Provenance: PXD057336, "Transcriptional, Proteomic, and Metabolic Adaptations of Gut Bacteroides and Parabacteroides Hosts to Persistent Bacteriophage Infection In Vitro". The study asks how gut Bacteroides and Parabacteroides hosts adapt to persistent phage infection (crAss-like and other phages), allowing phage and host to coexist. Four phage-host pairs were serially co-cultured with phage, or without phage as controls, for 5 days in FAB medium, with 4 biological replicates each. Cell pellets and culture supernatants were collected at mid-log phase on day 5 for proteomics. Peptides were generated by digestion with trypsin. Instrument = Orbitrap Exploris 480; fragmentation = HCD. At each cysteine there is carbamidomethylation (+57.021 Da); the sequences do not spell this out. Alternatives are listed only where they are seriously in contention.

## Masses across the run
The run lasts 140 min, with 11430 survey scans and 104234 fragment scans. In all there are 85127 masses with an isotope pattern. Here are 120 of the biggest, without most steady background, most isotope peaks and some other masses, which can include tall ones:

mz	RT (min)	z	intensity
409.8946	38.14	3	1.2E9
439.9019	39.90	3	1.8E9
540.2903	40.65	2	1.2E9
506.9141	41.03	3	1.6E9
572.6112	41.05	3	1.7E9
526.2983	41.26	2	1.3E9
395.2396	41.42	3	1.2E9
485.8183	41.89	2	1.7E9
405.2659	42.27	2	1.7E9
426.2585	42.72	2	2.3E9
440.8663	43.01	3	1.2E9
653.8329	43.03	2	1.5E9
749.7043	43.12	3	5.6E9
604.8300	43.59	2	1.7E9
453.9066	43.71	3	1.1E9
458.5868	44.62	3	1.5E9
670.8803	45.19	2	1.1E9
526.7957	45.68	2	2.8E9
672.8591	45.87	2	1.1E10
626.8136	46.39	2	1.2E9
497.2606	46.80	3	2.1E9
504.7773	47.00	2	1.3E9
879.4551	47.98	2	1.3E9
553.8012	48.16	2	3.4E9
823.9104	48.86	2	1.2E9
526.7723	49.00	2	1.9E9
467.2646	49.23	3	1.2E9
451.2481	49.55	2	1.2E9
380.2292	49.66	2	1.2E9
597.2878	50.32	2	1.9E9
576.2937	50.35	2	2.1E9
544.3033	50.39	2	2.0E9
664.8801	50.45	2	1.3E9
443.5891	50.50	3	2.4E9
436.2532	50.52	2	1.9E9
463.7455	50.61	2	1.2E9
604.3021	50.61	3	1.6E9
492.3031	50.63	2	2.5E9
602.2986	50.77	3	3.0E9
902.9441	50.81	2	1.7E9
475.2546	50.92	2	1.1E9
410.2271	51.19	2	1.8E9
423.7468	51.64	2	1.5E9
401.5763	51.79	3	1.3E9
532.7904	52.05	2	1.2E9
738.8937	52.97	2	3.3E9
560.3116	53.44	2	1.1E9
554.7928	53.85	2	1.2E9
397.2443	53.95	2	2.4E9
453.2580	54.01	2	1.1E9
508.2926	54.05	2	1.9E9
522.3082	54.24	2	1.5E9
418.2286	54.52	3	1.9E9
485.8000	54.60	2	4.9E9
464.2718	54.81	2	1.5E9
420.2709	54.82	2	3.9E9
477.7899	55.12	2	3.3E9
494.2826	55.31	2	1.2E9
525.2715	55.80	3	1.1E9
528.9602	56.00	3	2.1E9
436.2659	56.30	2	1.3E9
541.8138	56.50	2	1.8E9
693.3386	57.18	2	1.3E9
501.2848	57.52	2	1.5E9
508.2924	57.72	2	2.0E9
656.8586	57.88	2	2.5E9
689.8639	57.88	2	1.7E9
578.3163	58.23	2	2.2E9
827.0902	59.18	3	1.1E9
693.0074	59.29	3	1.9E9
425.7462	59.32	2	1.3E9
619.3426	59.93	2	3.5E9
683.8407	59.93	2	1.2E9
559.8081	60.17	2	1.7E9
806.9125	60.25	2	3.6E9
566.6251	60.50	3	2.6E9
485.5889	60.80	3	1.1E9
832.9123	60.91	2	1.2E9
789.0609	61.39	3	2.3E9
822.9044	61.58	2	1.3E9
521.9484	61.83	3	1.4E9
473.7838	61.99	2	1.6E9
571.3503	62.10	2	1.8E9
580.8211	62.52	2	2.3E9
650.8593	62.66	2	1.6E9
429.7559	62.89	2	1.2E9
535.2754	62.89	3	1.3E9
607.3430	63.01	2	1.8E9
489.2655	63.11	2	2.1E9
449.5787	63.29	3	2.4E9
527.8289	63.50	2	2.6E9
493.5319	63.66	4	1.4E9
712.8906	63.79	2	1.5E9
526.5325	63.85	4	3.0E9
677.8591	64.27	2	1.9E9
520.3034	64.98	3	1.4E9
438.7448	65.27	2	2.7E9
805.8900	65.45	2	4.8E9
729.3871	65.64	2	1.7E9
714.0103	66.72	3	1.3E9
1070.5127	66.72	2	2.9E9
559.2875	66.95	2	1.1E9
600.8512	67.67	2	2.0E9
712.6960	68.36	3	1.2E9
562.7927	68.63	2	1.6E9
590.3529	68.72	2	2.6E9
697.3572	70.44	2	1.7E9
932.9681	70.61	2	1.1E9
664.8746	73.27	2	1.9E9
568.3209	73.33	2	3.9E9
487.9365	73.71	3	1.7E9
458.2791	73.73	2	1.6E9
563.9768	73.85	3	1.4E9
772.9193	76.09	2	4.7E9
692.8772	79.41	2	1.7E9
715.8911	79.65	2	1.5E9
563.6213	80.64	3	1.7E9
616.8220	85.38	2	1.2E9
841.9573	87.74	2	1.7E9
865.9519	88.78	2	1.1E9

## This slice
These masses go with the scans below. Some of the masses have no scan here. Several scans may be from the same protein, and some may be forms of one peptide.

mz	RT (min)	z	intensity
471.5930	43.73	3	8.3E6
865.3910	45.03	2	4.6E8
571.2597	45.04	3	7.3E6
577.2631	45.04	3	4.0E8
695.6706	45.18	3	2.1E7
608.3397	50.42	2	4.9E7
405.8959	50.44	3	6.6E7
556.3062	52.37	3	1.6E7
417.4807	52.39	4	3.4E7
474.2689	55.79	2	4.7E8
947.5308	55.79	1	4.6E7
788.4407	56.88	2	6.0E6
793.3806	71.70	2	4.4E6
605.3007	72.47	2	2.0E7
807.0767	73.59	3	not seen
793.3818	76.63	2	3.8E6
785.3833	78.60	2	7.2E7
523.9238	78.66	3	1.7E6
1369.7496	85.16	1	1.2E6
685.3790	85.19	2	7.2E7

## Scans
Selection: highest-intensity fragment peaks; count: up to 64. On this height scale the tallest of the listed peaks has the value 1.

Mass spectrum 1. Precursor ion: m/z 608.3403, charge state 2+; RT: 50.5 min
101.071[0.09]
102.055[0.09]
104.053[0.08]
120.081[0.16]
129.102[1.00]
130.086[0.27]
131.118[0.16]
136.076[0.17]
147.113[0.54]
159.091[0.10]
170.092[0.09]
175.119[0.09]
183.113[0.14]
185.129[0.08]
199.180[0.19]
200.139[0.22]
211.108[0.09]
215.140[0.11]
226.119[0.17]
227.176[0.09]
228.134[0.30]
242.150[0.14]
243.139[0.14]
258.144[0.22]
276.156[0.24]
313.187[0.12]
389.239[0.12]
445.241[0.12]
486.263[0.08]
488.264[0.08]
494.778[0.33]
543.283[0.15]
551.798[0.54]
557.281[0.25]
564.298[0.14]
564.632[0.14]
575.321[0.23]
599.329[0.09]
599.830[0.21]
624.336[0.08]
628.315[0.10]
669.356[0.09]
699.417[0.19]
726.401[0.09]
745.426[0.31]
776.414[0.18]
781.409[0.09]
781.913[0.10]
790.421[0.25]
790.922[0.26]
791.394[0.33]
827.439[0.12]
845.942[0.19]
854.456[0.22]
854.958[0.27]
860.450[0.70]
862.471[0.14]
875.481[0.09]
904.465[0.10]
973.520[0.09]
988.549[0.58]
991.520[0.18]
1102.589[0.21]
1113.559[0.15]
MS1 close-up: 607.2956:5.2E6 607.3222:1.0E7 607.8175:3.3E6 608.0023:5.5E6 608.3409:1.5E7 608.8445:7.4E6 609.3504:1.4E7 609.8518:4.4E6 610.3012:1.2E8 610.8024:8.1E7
Fragment matches: 129.102 y1-H2O; 860.450 y7; 988.549 y8; 551.798 y9++; 147.113 y1; 494.778 y8++; 745.426 y6; 228.134 b2; 130.086 y1-NH3; 276.156 y2; 575.321 y4; 258.144 y2-H2O; 200.139 a2; 599.830 prec-NH3++; 1102.589 y9; 543.283 y9-NH3++; 827.439 b7; 389.239 y3; 159.091 Imm-W; 211.108 b2-NH3; 102.055 Imm-E; 599.329 prec-H2O++; 486.263 y8-NH3++; 624.336 b6-NH3
Proposed peptides: {"INKDGIWIEK": "very strong"}
From: Fumarate hydratase class I (DWX27_11400, A0AAQ0LSI1, Bacteroides intestinalis)

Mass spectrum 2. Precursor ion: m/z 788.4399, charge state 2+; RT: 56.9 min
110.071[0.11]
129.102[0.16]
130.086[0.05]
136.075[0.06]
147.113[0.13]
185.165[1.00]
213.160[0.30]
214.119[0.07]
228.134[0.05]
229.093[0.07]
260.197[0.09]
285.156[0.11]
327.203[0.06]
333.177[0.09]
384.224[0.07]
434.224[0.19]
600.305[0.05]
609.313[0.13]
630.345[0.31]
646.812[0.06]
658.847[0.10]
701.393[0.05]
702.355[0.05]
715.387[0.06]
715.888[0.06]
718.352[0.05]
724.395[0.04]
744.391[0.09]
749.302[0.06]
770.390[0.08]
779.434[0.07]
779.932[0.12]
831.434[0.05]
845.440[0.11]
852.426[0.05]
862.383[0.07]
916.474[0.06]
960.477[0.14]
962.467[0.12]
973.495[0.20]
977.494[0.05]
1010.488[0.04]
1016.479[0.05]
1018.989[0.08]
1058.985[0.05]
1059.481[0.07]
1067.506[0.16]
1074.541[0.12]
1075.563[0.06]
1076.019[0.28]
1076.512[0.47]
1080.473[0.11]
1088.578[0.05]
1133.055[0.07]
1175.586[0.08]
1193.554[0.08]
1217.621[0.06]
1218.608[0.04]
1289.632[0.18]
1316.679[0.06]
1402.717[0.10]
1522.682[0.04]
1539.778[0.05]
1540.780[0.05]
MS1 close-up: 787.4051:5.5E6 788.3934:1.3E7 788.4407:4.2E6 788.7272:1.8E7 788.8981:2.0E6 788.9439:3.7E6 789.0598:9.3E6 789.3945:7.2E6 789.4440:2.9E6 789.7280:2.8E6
Fragment matches: 129.102 y1-H2O; 960.477 b8; 147.113 y1; 609.313 b10++; 779.932 prec-NH3++; 658.847 b11++; 260.197 y2; 779.434 prec-H2O++; 715.888 b12++ isotope; 1217.621 b10; 1316.679 b11; 715.387 b12++; 1088.578 b9; 831.434 b7; 718.352 b6; 600.305 b10-H2O++; 130.086 y1-NH3
Proposed peptides: {"AFRDVELEKEVLK": "very strong"}
From: Fumarate hydratase class I (DWX27_11400, A0AAQ0LSI1, Bacteroides intestinalis)
Likely interfering peptide: VINNGYYHLNTTGATNPVTGEK [z=3] - 213.160 b2; 327.203 b3; 333.177 y3; 434.224 y4; 630.345 y6; 744.391 y7; 845.440 y8; 916.474 y9; 973.495 y10; 1074.541 b9; 1175.586 y12; 1289.632 b11; 1402.717 y14; 1539.778 y15

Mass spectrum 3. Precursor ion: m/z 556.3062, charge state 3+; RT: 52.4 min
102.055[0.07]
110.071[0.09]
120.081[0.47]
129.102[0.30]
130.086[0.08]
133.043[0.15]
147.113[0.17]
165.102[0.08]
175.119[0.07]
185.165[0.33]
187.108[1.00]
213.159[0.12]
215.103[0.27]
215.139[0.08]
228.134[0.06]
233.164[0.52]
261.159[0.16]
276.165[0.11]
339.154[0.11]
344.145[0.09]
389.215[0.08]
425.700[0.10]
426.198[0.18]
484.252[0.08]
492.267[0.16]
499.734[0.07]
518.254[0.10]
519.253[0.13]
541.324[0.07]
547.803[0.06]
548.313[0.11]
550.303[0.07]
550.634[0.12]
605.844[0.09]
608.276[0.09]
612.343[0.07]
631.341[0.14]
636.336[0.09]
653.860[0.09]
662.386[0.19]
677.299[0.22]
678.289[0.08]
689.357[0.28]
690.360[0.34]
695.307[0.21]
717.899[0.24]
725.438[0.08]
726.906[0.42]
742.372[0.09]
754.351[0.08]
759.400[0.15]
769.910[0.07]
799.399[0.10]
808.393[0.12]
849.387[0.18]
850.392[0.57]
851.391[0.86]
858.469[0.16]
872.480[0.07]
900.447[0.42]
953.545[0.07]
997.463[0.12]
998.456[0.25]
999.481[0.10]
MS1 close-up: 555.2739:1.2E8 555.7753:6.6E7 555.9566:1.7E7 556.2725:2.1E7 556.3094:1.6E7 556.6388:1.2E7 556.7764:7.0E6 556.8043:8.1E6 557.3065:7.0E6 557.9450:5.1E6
Fragment matches: 187.108 a2; 726.906 y12++; 129.102 y1-H2O; 215.103 b2; 717.899 y12-H2O++; 662.386 y11++; 147.113 y1; 550.634 prec-NH3+++; 344.145 b3; 605.844 y10++; 110.071 Imm-H; 130.086 y1-NH3; 484.252 y4; 541.324 y9++; 550.303 prec-H2O+++; 612.343 y5; 953.545 y8; 102.055 Imm-E
Proposed peptides: {"DVELEKEVLKEAHK": "very strong"}
From: Fumarate hydratase class I (DWX27_11400, A0AAQ0LSI1, Bacteroides intestinalis)
Likely interfering peptide: HLGDGQSIVQIENQK [z=3] - 389.215 y3; 518.254 y4; 608.276 b6; 631.341 y5; 695.307 b7; 759.400 y6; 808.393 b8; 858.469 y7

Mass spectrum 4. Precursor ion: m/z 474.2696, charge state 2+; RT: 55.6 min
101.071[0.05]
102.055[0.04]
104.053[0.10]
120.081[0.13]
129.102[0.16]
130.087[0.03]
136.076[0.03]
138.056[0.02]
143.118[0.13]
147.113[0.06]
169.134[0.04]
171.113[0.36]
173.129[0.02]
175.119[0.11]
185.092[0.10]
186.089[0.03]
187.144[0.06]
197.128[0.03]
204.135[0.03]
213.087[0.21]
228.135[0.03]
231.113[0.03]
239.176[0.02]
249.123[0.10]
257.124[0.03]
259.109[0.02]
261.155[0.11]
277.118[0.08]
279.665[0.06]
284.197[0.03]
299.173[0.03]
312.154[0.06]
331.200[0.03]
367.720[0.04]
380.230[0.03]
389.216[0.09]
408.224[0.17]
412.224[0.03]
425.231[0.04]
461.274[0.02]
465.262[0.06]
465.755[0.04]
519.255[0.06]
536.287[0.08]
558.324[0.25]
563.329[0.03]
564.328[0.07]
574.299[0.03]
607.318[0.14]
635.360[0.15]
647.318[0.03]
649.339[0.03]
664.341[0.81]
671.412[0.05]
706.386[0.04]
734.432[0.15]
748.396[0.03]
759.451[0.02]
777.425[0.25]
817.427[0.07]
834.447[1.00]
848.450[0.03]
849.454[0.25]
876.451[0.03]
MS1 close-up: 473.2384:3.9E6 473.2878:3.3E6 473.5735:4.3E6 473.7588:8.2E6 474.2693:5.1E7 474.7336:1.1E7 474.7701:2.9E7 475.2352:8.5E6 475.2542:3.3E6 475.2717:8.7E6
Fragment matches: 834.447 y9; 664.341 y7; 171.113 b2; 777.425 y8; 408.224 y4; 129.102 y1-H2O; 607.318 y6; 143.118 a2; 120.081 Imm-F; 261.155 y3; 389.216 y8++; 536.287 y5; 817.427 y9-NH3; 519.255 y5-NH3; 147.113 y1; 465.262 prec-H2O++; 101.071 Imm-Q; 465.755 prec-NH3++; 204.135 y2; 257.124 internal GAQ; 228.135 internal GLG; 284.197 b3; 647.318 y7-NH3; 299.173 internal GLGA; 130.087 y1-NH3
Proposed peptides: {"IGLGAQFGGK": "very strong"}
From: Fumarate hydratase class I (DWX27_11400, A0AAQ0LSI1, Bacteroides intestinalis)

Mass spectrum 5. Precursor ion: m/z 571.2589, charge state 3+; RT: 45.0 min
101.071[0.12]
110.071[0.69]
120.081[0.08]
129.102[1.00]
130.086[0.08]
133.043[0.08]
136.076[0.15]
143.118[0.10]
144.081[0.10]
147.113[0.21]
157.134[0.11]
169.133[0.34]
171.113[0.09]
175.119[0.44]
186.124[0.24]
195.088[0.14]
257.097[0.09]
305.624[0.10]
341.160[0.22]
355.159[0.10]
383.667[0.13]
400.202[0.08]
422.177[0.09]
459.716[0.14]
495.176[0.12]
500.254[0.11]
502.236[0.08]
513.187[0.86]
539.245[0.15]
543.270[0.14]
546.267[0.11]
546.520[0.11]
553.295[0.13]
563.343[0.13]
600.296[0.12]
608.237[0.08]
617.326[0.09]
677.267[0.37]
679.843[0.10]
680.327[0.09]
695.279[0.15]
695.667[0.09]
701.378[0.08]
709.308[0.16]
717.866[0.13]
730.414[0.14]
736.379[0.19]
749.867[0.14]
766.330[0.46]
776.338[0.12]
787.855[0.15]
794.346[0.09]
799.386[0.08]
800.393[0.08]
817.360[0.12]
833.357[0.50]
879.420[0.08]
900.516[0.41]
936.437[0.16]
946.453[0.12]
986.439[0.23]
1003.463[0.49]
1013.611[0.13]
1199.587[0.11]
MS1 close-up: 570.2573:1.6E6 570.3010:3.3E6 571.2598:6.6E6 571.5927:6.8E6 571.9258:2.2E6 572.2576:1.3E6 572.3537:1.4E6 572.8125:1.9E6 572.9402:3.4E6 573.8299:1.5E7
Fragment matches: 513.187 b5; 110.071 Imm-H; 833.357 y8; 1003.463 y10; 766.330 b8; 175.119 y1; 677.267 y6; 986.439 y10-NH3; 709.308 b7; 936.437 b10; 787.855 y16++; 195.088 b2; 459.716 b10-H2O++; 383.667 b8++; 600.296 y12++; 776.338 y7; 495.176 b5-H2O; 946.453 y9; 1199.587 y12; 305.624 b6++; 143.118 internal GL-CO; 355.159 b7++; 171.113 internal GL; 257.097 b5++; 879.420 b9; 502.236 y10++; 133.043 Imm-C(cam)
Proposed peptides: {"HGASCPVGLGVS[Dehydrated]CSADR": "weak", "HGASCPVGLGVSCSAD[Dehydrated]R": "very weak", "HGASCPVGLGVSCS[Dehydrated]ADR": "very weak"}
The site of the modification is ambiguous.
From: Fumarate hydratase class I (DWX27_11400, A0AAQ0LSI1, Bacteroides intestinalis)

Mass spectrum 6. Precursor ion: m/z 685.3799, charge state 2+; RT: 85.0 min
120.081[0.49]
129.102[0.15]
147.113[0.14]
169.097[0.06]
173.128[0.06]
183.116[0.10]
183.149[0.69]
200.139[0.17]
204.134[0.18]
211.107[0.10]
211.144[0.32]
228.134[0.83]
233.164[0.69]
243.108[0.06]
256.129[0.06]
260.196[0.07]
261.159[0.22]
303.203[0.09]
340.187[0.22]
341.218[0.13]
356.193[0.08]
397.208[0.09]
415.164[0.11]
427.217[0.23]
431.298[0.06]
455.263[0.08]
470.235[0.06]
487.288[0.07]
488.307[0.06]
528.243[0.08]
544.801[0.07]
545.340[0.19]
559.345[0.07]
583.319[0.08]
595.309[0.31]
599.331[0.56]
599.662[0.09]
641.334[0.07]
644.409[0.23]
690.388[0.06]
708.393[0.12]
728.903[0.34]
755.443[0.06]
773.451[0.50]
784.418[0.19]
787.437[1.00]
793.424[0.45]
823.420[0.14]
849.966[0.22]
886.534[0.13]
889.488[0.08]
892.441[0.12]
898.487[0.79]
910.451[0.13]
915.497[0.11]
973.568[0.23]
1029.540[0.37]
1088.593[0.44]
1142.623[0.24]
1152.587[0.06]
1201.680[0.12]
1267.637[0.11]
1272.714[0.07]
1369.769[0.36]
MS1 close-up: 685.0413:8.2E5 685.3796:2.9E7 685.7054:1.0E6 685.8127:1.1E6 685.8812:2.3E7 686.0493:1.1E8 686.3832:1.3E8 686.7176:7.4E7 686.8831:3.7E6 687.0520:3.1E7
Fragment matches: 787.437 y7; 228.134 b2; 1029.540 y9; 1142.623 y10; 200.139 a2; 129.102 y1-H2O; 147.113 y1; 341.218 b3; 415.164 internal PMAD; 915.497 y8; 211.107 b2-NH3; 583.319 b5; 455.263 b4; 356.193 internal LNQ; 260.196 y2; 559.345 y5; 641.334 internal PMADIL; 690.388 y6; 470.235 internal NLNQ; 488.307 y4
Proposed peptides: {"INLNQPMADILK": "very strong"}
From: Fumarate hydratase class I (DWX27_11400, A0AAQ0LSI1, Bacteroides intestinalis)
Likely interfering peptide: IFPIESPAIDSIEVNKVGK [z=3] - 204.134 y2; 261.159 b2; 303.203 y3; 431.298 y4; 545.340 y5; 644.409 y6; 773.451 y7; 886.534 y8; 973.568 y9; 1088.593 y10; 1201.680 y11; 1272.714 y12; 1369.769 y13

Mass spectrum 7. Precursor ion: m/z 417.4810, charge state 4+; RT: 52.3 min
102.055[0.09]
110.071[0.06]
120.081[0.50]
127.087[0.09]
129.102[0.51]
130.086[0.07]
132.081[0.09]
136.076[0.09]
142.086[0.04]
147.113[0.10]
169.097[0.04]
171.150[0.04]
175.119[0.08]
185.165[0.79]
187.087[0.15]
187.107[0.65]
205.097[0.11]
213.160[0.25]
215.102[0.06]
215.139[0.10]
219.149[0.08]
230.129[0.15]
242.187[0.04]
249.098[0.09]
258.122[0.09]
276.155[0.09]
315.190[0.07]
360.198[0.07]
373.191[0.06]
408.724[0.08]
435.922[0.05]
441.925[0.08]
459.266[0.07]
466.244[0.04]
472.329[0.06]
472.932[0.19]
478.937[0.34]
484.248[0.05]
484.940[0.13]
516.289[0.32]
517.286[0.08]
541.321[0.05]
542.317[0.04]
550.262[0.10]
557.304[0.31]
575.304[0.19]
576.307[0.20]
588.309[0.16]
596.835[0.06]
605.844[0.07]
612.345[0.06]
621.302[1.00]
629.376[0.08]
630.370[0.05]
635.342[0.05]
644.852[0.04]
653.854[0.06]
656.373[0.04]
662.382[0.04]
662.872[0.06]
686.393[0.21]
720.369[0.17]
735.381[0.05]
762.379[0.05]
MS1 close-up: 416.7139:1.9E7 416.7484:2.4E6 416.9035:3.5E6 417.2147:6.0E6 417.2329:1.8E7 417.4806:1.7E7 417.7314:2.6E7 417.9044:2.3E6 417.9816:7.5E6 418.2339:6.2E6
Same neutral mass as scan 3, at another charge and at about the same time. Recurring here: scan 3's b2, y1, y4, y5, y9++, y10++ and y11++.
Fragment matches: 187.107 a2; 129.102 y1-H2O; 484.940 y12+++; 147.113 y1; 102.055 Imm-E; 441.925 y11+++; 130.086 y1-NH3; 605.844 y10++; 215.102 b2; 596.835 y10-H2O++; 612.345 y5; 110.071 Imm-H; 541.321 y9++; 484.248 y4; 466.244 y4-H2O; 662.382 y11++
Proposed peptides: {"DVELEKEVLKEAHK": "very strong"}
From: Fumarate hydratase class I (DWX27_11400, A0AAQ0LSI1, Bacteroides intestinalis)

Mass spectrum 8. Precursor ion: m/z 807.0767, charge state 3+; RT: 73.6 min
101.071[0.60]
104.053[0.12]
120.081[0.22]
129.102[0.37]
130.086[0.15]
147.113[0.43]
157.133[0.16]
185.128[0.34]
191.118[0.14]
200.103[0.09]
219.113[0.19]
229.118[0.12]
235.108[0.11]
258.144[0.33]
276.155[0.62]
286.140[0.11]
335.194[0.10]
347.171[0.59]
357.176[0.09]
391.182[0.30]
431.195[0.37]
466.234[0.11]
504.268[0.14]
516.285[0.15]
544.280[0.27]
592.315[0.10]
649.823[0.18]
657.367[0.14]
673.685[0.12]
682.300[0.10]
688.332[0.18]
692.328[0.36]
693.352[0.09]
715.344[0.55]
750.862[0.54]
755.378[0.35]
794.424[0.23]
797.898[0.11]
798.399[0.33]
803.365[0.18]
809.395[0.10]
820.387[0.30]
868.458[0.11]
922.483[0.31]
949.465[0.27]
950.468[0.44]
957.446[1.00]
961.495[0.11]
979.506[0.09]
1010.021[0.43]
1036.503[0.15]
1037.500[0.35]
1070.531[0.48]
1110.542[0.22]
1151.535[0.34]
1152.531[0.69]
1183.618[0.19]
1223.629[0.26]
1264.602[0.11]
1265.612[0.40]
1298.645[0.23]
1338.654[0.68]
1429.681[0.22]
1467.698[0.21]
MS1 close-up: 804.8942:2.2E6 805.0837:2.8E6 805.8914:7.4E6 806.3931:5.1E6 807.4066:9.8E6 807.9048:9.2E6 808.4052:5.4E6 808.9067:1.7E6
Fragment matches: 1010.021 y19++; 147.113 y1; 1265.612 b12 isotope; 129.102 y1-H2O; 755.378 y14++; 258.144 a3; 130.086 y1-NH3; 229.118 b2; 104.053 Imm-M; 1264.602 b12; 868.458 y16++; 961.495 y18++; 286.140 b3
Proposed peptides: {"LDGNPGELIPEEMRHAGEGAVVK via the M+1 peak": "strong"}
From: Fumarate hydratase class I (DWX27_11400, A0AAQ0LSI1, Bacteroides intestinalis)

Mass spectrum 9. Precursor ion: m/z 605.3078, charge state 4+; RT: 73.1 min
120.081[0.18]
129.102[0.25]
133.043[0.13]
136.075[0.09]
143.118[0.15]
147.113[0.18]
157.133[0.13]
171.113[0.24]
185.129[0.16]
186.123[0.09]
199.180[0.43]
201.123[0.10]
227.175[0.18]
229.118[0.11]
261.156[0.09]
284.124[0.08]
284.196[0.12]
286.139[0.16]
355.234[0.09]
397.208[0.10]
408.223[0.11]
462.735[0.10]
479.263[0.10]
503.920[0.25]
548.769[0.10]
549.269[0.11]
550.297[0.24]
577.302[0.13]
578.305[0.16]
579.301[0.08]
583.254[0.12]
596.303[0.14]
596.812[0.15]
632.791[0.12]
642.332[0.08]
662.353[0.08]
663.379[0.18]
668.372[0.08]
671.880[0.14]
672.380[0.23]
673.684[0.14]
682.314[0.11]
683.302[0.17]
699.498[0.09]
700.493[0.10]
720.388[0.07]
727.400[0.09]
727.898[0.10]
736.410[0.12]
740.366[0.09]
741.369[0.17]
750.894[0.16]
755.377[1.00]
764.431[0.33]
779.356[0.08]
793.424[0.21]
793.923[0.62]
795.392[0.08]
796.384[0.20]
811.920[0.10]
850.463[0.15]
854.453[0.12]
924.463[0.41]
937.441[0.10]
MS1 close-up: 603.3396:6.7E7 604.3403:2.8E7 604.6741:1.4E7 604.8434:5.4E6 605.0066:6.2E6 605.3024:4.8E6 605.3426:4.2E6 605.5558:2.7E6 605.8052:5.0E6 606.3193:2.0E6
Fragment matches: 755.377 y14++; 924.463 y17-NH3++; 503.920 y14+++; 129.102 y1-H2O; 796.384 b8; 147.113 y1; 683.302 b7; 286.139 b3; 673.684 y19+++; 229.118 b2; 201.123 a2; 397.208 internal PGEL; 811.920 y15++; 642.332 y12++; 779.356 b8-NH3; 284.124 internal PGE
Proposed peptides: {"LDGNPGELIPEEMRHAGEGAVVK": "strong"}
From: Fumarate hydratase class I (DWX27_11400, A0AAQ0LSI1, Bacteroides intestinalis)

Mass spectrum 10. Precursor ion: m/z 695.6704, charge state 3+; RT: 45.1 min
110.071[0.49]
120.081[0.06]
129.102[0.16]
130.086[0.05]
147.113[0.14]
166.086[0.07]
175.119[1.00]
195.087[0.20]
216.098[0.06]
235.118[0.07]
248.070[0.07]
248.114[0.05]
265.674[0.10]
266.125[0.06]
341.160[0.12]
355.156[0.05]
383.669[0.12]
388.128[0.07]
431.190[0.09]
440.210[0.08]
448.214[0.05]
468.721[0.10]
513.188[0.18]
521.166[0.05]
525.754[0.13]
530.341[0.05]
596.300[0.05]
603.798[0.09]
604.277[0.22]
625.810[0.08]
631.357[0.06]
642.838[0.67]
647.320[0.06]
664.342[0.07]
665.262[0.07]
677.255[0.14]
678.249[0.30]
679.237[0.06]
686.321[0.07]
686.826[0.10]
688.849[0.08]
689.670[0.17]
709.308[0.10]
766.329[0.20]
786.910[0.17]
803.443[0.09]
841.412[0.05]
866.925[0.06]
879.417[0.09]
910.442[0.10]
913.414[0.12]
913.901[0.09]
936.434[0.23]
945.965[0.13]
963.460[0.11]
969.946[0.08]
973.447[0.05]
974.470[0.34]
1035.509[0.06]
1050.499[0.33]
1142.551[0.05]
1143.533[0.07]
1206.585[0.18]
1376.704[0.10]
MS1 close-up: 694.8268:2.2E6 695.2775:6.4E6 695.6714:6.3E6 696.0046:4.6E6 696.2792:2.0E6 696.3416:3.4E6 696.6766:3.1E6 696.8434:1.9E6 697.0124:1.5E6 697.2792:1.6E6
Fragment matches: 110.071 Imm-H; 974.470 y19++; 1050.499 y9; 936.434 b10; 195.087 b2; 766.329 b8; 1206.585 y11; 513.188 b5; 689.670 prec-H2O+++; 786.910 y15++; 129.102 y1-H2O; 147.113 y1; 945.965 y18++; 525.754 y9++; 913.414 b18++; 383.669 b8++; 963.460 y8; 1376.704 y13; 468.721 b10++; 709.308 b7; 265.674 y4++; 910.442 y17++; 603.798 y11++; 879.417 b9; 803.443 y7; 688.849 y13++; 969.946 b19++; 440.210 b9++; 248.070 internal SC; 216.098 internal GAS; 1035.509 b11; 866.925 y16++; 266.125 b3; 355.156 b7++; 130.086 y1-NH3; 248.114 b3-H2O; 530.341 y4
Proposed peptides: {"HGASCPVGLGVSCSADRNIK": "very strong"}
From: Fumarate hydratase class I (DWX27_11400, A0AAQ0LSI1, Bacteroides intestinalis)

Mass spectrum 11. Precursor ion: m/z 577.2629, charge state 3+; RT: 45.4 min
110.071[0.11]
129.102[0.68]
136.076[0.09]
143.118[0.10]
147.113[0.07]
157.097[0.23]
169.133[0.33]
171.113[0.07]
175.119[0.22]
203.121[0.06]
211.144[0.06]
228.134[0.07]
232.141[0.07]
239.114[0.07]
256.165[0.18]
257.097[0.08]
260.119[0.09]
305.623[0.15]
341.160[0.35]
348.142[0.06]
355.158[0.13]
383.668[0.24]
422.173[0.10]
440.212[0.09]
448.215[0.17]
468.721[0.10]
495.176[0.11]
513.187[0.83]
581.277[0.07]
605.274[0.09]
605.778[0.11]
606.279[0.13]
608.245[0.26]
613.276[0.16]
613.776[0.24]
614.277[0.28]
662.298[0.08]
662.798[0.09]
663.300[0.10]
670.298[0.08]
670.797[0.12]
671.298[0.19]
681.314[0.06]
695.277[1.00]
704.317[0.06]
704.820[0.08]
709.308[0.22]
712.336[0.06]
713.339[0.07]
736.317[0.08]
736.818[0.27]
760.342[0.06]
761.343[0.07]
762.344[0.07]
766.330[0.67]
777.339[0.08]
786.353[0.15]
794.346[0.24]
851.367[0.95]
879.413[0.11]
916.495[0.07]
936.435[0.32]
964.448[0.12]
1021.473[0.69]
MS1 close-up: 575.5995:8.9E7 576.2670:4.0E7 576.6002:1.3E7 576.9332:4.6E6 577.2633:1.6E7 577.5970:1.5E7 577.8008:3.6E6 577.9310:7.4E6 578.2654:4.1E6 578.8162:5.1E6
Against scan 10, this peptide measures about 355.22 Da lighter. Shared peaks include that scan's b7, b7++, b8, b8++, b9, b9++, b10 and b10++. Moved by the same mass, divided by the ion's charge: scan 10's y4 to 175.119 (y1 here), y7 to 448.215 (y4 here), y8 to 608.245 (y5 here), y9 to 695.277 (y6 here), y9++ to 348.142 (y6++ here).
Fragment matches: 695.277 y6; 851.367 y8; 513.187 b5; 1021.473 y10; 129.102 internal VG-CO; 766.330 b8; 936.435 b10; 608.245 y5; 383.668 b8++; 794.346 y7; 157.097 internal VG; 175.119 y1; 709.308 b7; 448.215 y4; 305.623 b6++; 355.158 b7++; 964.448 y9; 110.071 Imm-H; 879.413 b9; 495.176 b5-H2O; 143.118 internal GL-CO; 468.721 b10++; 440.212 b9++; 257.097 b5++; 228.134 internal GLG; 171.113 internal GL; 348.142 y6++; 681.314 a7
Proposed peptides: {"HGASCPVGLGVSCSADR": "very strong"}
From: Fumarate hydratase class I (DWX27_11400, A0AAQ0LSI1, Bacteroides intestinalis)

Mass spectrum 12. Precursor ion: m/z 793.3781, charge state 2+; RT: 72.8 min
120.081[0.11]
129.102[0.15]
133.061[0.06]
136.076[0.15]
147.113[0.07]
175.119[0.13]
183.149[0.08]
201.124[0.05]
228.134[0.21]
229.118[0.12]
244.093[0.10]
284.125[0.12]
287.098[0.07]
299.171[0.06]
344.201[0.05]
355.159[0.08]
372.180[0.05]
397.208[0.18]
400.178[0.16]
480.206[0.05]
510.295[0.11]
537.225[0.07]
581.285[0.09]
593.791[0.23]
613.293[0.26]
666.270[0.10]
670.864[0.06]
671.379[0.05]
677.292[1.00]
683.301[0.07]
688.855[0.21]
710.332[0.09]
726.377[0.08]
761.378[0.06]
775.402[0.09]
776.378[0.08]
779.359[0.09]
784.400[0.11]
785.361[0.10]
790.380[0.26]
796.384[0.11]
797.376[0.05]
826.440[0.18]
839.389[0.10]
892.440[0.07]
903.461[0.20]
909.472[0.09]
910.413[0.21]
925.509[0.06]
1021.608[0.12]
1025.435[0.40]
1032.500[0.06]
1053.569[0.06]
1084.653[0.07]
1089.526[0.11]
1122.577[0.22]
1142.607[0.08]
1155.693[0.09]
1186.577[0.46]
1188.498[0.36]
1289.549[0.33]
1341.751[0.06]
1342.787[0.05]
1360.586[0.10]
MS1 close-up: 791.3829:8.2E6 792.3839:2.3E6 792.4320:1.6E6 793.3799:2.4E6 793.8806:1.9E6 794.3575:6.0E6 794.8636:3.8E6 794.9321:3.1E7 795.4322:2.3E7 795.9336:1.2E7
Relative to scan 9, the neutral mass is about 832.46 Da lighter. The peaks in common include that scan's b2, b7 and b8.
Fragment matches: 677.292 y5; 1186.577 y10; 613.293 y5-CH4SO; 790.380 y6; 593.791 y10++; 1122.577 y10-CH4SO; 903.461 y7; 397.208 internal PGEL; 400.178 b4; 175.119 y1; 229.118 b2; 284.125 internal PGE; 510.295 internal PGELI; 1089.526 y9; 796.384 b8; 666.270 b7-NH3; 779.359 b8-NH3; 909.472 b9; 726.377 y6-CH4SO; 537.225 b6-NH3; 683.301 b7; 892.440 b9-NH3; 287.098 internal DGN; 1032.500 y8; 761.378 prec-CH4SO++; 480.206 b5-NH3; 201.124 a2
Proposed peptides: {"LDGNPGELIPEEM[Oxidation]R": "very strong"}
From: Fumarate hydratase class I (DWX27_11400, A0AAQ0LSI1, Bacteroides intestinalis)
Likely interfering peptide: GGLATYDAEEGMFAR [z=2] - 228.134 b3; 299.171 b4; 581.285 y5; 710.332 y6; 910.413 y8; 1025.435 y9; 1188.498 y10; 1289.549 y11; 1360.586 y12

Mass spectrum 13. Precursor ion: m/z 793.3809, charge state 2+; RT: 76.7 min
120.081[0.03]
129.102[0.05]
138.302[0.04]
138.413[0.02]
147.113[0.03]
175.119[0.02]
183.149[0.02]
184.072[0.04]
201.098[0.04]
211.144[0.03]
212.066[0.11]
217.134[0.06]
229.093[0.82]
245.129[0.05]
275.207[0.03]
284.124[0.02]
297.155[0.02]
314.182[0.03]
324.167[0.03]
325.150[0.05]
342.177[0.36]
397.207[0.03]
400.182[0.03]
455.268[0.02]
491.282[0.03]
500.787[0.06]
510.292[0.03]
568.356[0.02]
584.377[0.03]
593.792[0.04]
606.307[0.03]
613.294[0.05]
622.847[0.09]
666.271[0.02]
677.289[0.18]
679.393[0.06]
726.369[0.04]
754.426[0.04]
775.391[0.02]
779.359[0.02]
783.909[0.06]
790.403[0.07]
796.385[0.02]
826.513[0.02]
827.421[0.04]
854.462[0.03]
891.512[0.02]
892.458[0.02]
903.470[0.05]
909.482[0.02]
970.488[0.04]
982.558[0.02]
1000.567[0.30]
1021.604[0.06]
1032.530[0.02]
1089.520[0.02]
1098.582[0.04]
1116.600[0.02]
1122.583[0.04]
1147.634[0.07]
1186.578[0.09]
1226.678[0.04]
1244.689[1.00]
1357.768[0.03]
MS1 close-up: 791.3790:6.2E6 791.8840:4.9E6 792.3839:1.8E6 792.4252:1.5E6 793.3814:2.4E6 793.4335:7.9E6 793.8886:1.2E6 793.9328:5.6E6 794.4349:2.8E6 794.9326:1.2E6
The same precursor as scan 12, but 4 min later. Shared peaks include scan 12's b4, b8, y1, y5, y7, y9, y10 and y10++.
Fragment matches: 677.289 y5; 1186.578 y10; 613.294 y5-CH4SO; 903.470 y7; 1122.583 y10-CH4SO; 593.792 y10++; 400.182 b4; 666.271 b7-NH3; 1089.520 y9; 796.385 b8; 779.359 b8-NH3; 175.119 y1
Proposed peptides: {"LDGNPGELIPEEM[Oxidation]R": "strong"}
From: Fumarate hydratase class I (DWX27_11400, A0AAQ0LSI1, Bacteroides intestinalis)
Likely interfering peptide: NNLPFPLIADTDKK [z=2] - 147.113 y1; 229.093 b2; 275.207 y2; 342.177 b3; 491.282 y4; 606.307 y5; 1000.567 y9; 1147.634 y10; 1244.689 y11; 1357.768 y12

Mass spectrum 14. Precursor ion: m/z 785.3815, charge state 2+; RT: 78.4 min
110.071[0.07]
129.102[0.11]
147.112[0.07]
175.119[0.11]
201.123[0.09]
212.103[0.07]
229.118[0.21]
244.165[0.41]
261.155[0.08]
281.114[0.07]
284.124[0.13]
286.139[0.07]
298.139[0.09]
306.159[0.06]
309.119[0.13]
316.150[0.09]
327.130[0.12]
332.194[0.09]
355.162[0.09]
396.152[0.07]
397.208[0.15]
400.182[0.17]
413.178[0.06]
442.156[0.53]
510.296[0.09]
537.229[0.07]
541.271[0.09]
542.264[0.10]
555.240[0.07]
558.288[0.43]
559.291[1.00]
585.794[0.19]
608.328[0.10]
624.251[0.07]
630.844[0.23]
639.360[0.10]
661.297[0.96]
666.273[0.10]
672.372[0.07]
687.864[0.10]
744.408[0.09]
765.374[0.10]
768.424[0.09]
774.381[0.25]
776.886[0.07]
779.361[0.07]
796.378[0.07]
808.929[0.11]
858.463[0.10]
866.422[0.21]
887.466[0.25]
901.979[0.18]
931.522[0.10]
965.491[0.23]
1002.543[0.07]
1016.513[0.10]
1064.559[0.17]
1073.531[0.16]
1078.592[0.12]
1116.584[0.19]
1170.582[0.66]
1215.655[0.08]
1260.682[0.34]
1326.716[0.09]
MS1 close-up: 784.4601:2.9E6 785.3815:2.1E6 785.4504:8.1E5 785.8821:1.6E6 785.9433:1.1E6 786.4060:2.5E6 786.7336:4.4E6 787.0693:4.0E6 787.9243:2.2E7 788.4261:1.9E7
Against scan 12, this peptide measures about 15.99 Da lighter. Shared peaks include scan 12's b2, b4, b8 and y1. Moved by the same mass: that scan's y5 to 661.297, y6 to 774.381, y7 to 887.466, y8 to 1016.513, y9 to 1073.531.
Fragment matches: 661.297 y5; 1170.582 y10; 887.466 y7; 774.381 y6; 229.118 b2; 585.794 y10++; 400.182 b4; 1073.531 y9; 397.208 internal PGEL; 284.124 internal PGE; 175.119 y1; 1016.513 y8; 666.273 b7-NH3; 201.123 a2; 510.296 internal PGELI; 537.229 b6-NH3; 286.139 b3; 779.361 b8-NH3; 796.378 b8; 306.159 y2
Proposed peptides: {"LDGNPGELIPEEMR": "very strong"}
From: Fumarate hydratase class I (DWX27_11400, A0AAQ0LSI1, Bacteroides intestinalis)
Likely interfering peptide: VALAHFSYINPLPK [z=2] - 147.112 y1; 244.165 y2; 639.360 b6; 931.522 y8; 1002.543 b9; 1078.592 y9; 1116.584 b10; 1215.655 y10; 1326.716 b12

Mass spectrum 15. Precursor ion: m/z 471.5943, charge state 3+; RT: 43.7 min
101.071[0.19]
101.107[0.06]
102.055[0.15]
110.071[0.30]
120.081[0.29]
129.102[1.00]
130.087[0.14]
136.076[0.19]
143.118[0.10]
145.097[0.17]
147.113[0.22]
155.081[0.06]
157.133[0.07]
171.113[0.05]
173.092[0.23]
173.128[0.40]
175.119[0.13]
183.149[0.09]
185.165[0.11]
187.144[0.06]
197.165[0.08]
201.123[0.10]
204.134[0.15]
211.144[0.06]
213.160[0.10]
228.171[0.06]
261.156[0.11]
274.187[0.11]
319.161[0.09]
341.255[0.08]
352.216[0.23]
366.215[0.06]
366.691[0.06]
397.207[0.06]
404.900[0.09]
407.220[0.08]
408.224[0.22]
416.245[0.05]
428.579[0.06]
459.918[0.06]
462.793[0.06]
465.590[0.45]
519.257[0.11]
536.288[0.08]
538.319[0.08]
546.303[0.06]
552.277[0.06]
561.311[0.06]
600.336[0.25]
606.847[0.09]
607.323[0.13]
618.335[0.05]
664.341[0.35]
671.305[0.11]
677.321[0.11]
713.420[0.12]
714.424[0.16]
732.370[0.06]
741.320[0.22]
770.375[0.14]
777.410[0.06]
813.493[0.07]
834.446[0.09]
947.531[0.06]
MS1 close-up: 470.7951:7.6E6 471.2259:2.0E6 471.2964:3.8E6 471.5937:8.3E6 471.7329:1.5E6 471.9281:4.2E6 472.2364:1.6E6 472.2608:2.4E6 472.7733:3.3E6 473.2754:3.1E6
Relative to scan 4, this peptide measures about 465.24 Da heavier. Shared peaks include that scan's y1, y2, y3, y4, y5, y6, y7 and y9.
Fragment matches: 129.102 y1-H2O; 465.590 prec-H2O+++; 664.341 y7; 110.071 Imm-H; 120.081 Imm-F; 173.092 a2; 147.113 y1; 408.224 y4; 101.071 Imm-Q; 102.055 a1; 204.134 y2; 130.087 y1-NH3; 607.323 y6; 519.257 y5-NH3; 261.156 y3; 606.847 y12++; 834.446 y9; 404.900 y12+++; 536.288 y5; 538.319 y11++; 947.531 y10; 561.311 b5-H2O; 101.107 Imm-K; 366.215 b7-H2O++; 428.579 y13+++; 618.335 b6-H2O
Proposed peptides: {"EAHKIGLGAQFGGK": "very strong"}
From: Fumarate hydratase class I (DWX27_11400, A0AAQ0LSI1, Bacteroides intestinalis)

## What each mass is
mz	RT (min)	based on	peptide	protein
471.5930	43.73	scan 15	EAHKIGLGAQFGGK	Fumarate hydratase class I (A0AAQ0LSI1)
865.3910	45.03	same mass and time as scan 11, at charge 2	HGASCPVGLGVSCSADR	Fumarate hydratase class I (A0AAQ0LSI1)
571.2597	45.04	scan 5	HGASCPVGLGVS[Dehydrated]CSADR (site uncertain)	Fumarate hydratase class I (A0AAQ0LSI1)
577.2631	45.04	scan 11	HGASCPVGLGVSCSADR	Fumarate hydratase class I (A0AAQ0LSI1)
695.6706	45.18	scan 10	HGASCPVGLGVSCSADRNIK	Fumarate hydratase class I (A0AAQ0LSI1)
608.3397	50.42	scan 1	INKDGIWIEK	Fumarate hydratase class I (A0AAQ0LSI1)
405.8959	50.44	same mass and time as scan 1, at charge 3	INKDGIWIEK	Fumarate hydratase class I (A0AAQ0LSI1)
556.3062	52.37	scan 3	DVELEKEVLKEAHK	Fumarate hydratase class I (A0AAQ0LSI1)
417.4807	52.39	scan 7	DVELEKEVLKEAHK	Fumarate hydratase class I (A0AAQ0LSI1)
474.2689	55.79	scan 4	IGLGAQFGGK	Fumarate hydratase class I (A0AAQ0LSI1)
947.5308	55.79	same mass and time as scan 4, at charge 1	IGLGAQFGGK	Fumarate hydratase class I (A0AAQ0LSI1)
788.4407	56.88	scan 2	AFRDVELEKEVLK	Fumarate hydratase class I (A0AAQ0LSI1)
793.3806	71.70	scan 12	LDGNPGELIPEEM[Oxidation]R	Fumarate hydratase class I (A0AAQ0LSI1)
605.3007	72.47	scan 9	LDGNPGELIPEEMRHAGEGAVVK	Fumarate hydratase class I (A0AAQ0LSI1)
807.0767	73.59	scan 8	LDGNPGELIPEEMRHAGEGAVVK via the M+1 peak	Fumarate hydratase class I (A0AAQ0LSI1)
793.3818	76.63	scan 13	LDGNPGELIPEEM[Oxidation]R	Fumarate hydratase class I (A0AAQ0LSI1)
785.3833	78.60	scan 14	LDGNPGELIPEEMR	Fumarate hydratase class I (A0AAQ0LSI1)
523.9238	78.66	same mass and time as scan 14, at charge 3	LDGNPGELIPEEMR	Fumarate hydratase class I (A0AAQ0LSI1)
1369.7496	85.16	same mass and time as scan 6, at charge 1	INLNQPMADILK	Fumarate hydratase class I (A0AAQ0LSI1)
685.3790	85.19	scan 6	INLNQPMADILK	Fumarate hydratase class I (A0AAQ0LSI1)

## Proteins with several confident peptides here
- Scans 1, 2, 3, 4, 5, 6, 7, 8, 9, 10, 11, 12, 13, 14 and 15: 10 peptides of Fumarate hydratase class I (DWX27_11400, A0AAQ0LSI1, Bacteroides intestinalis). These scans cover residues 267-293, 307-326 and 329-373 of its 546 residues.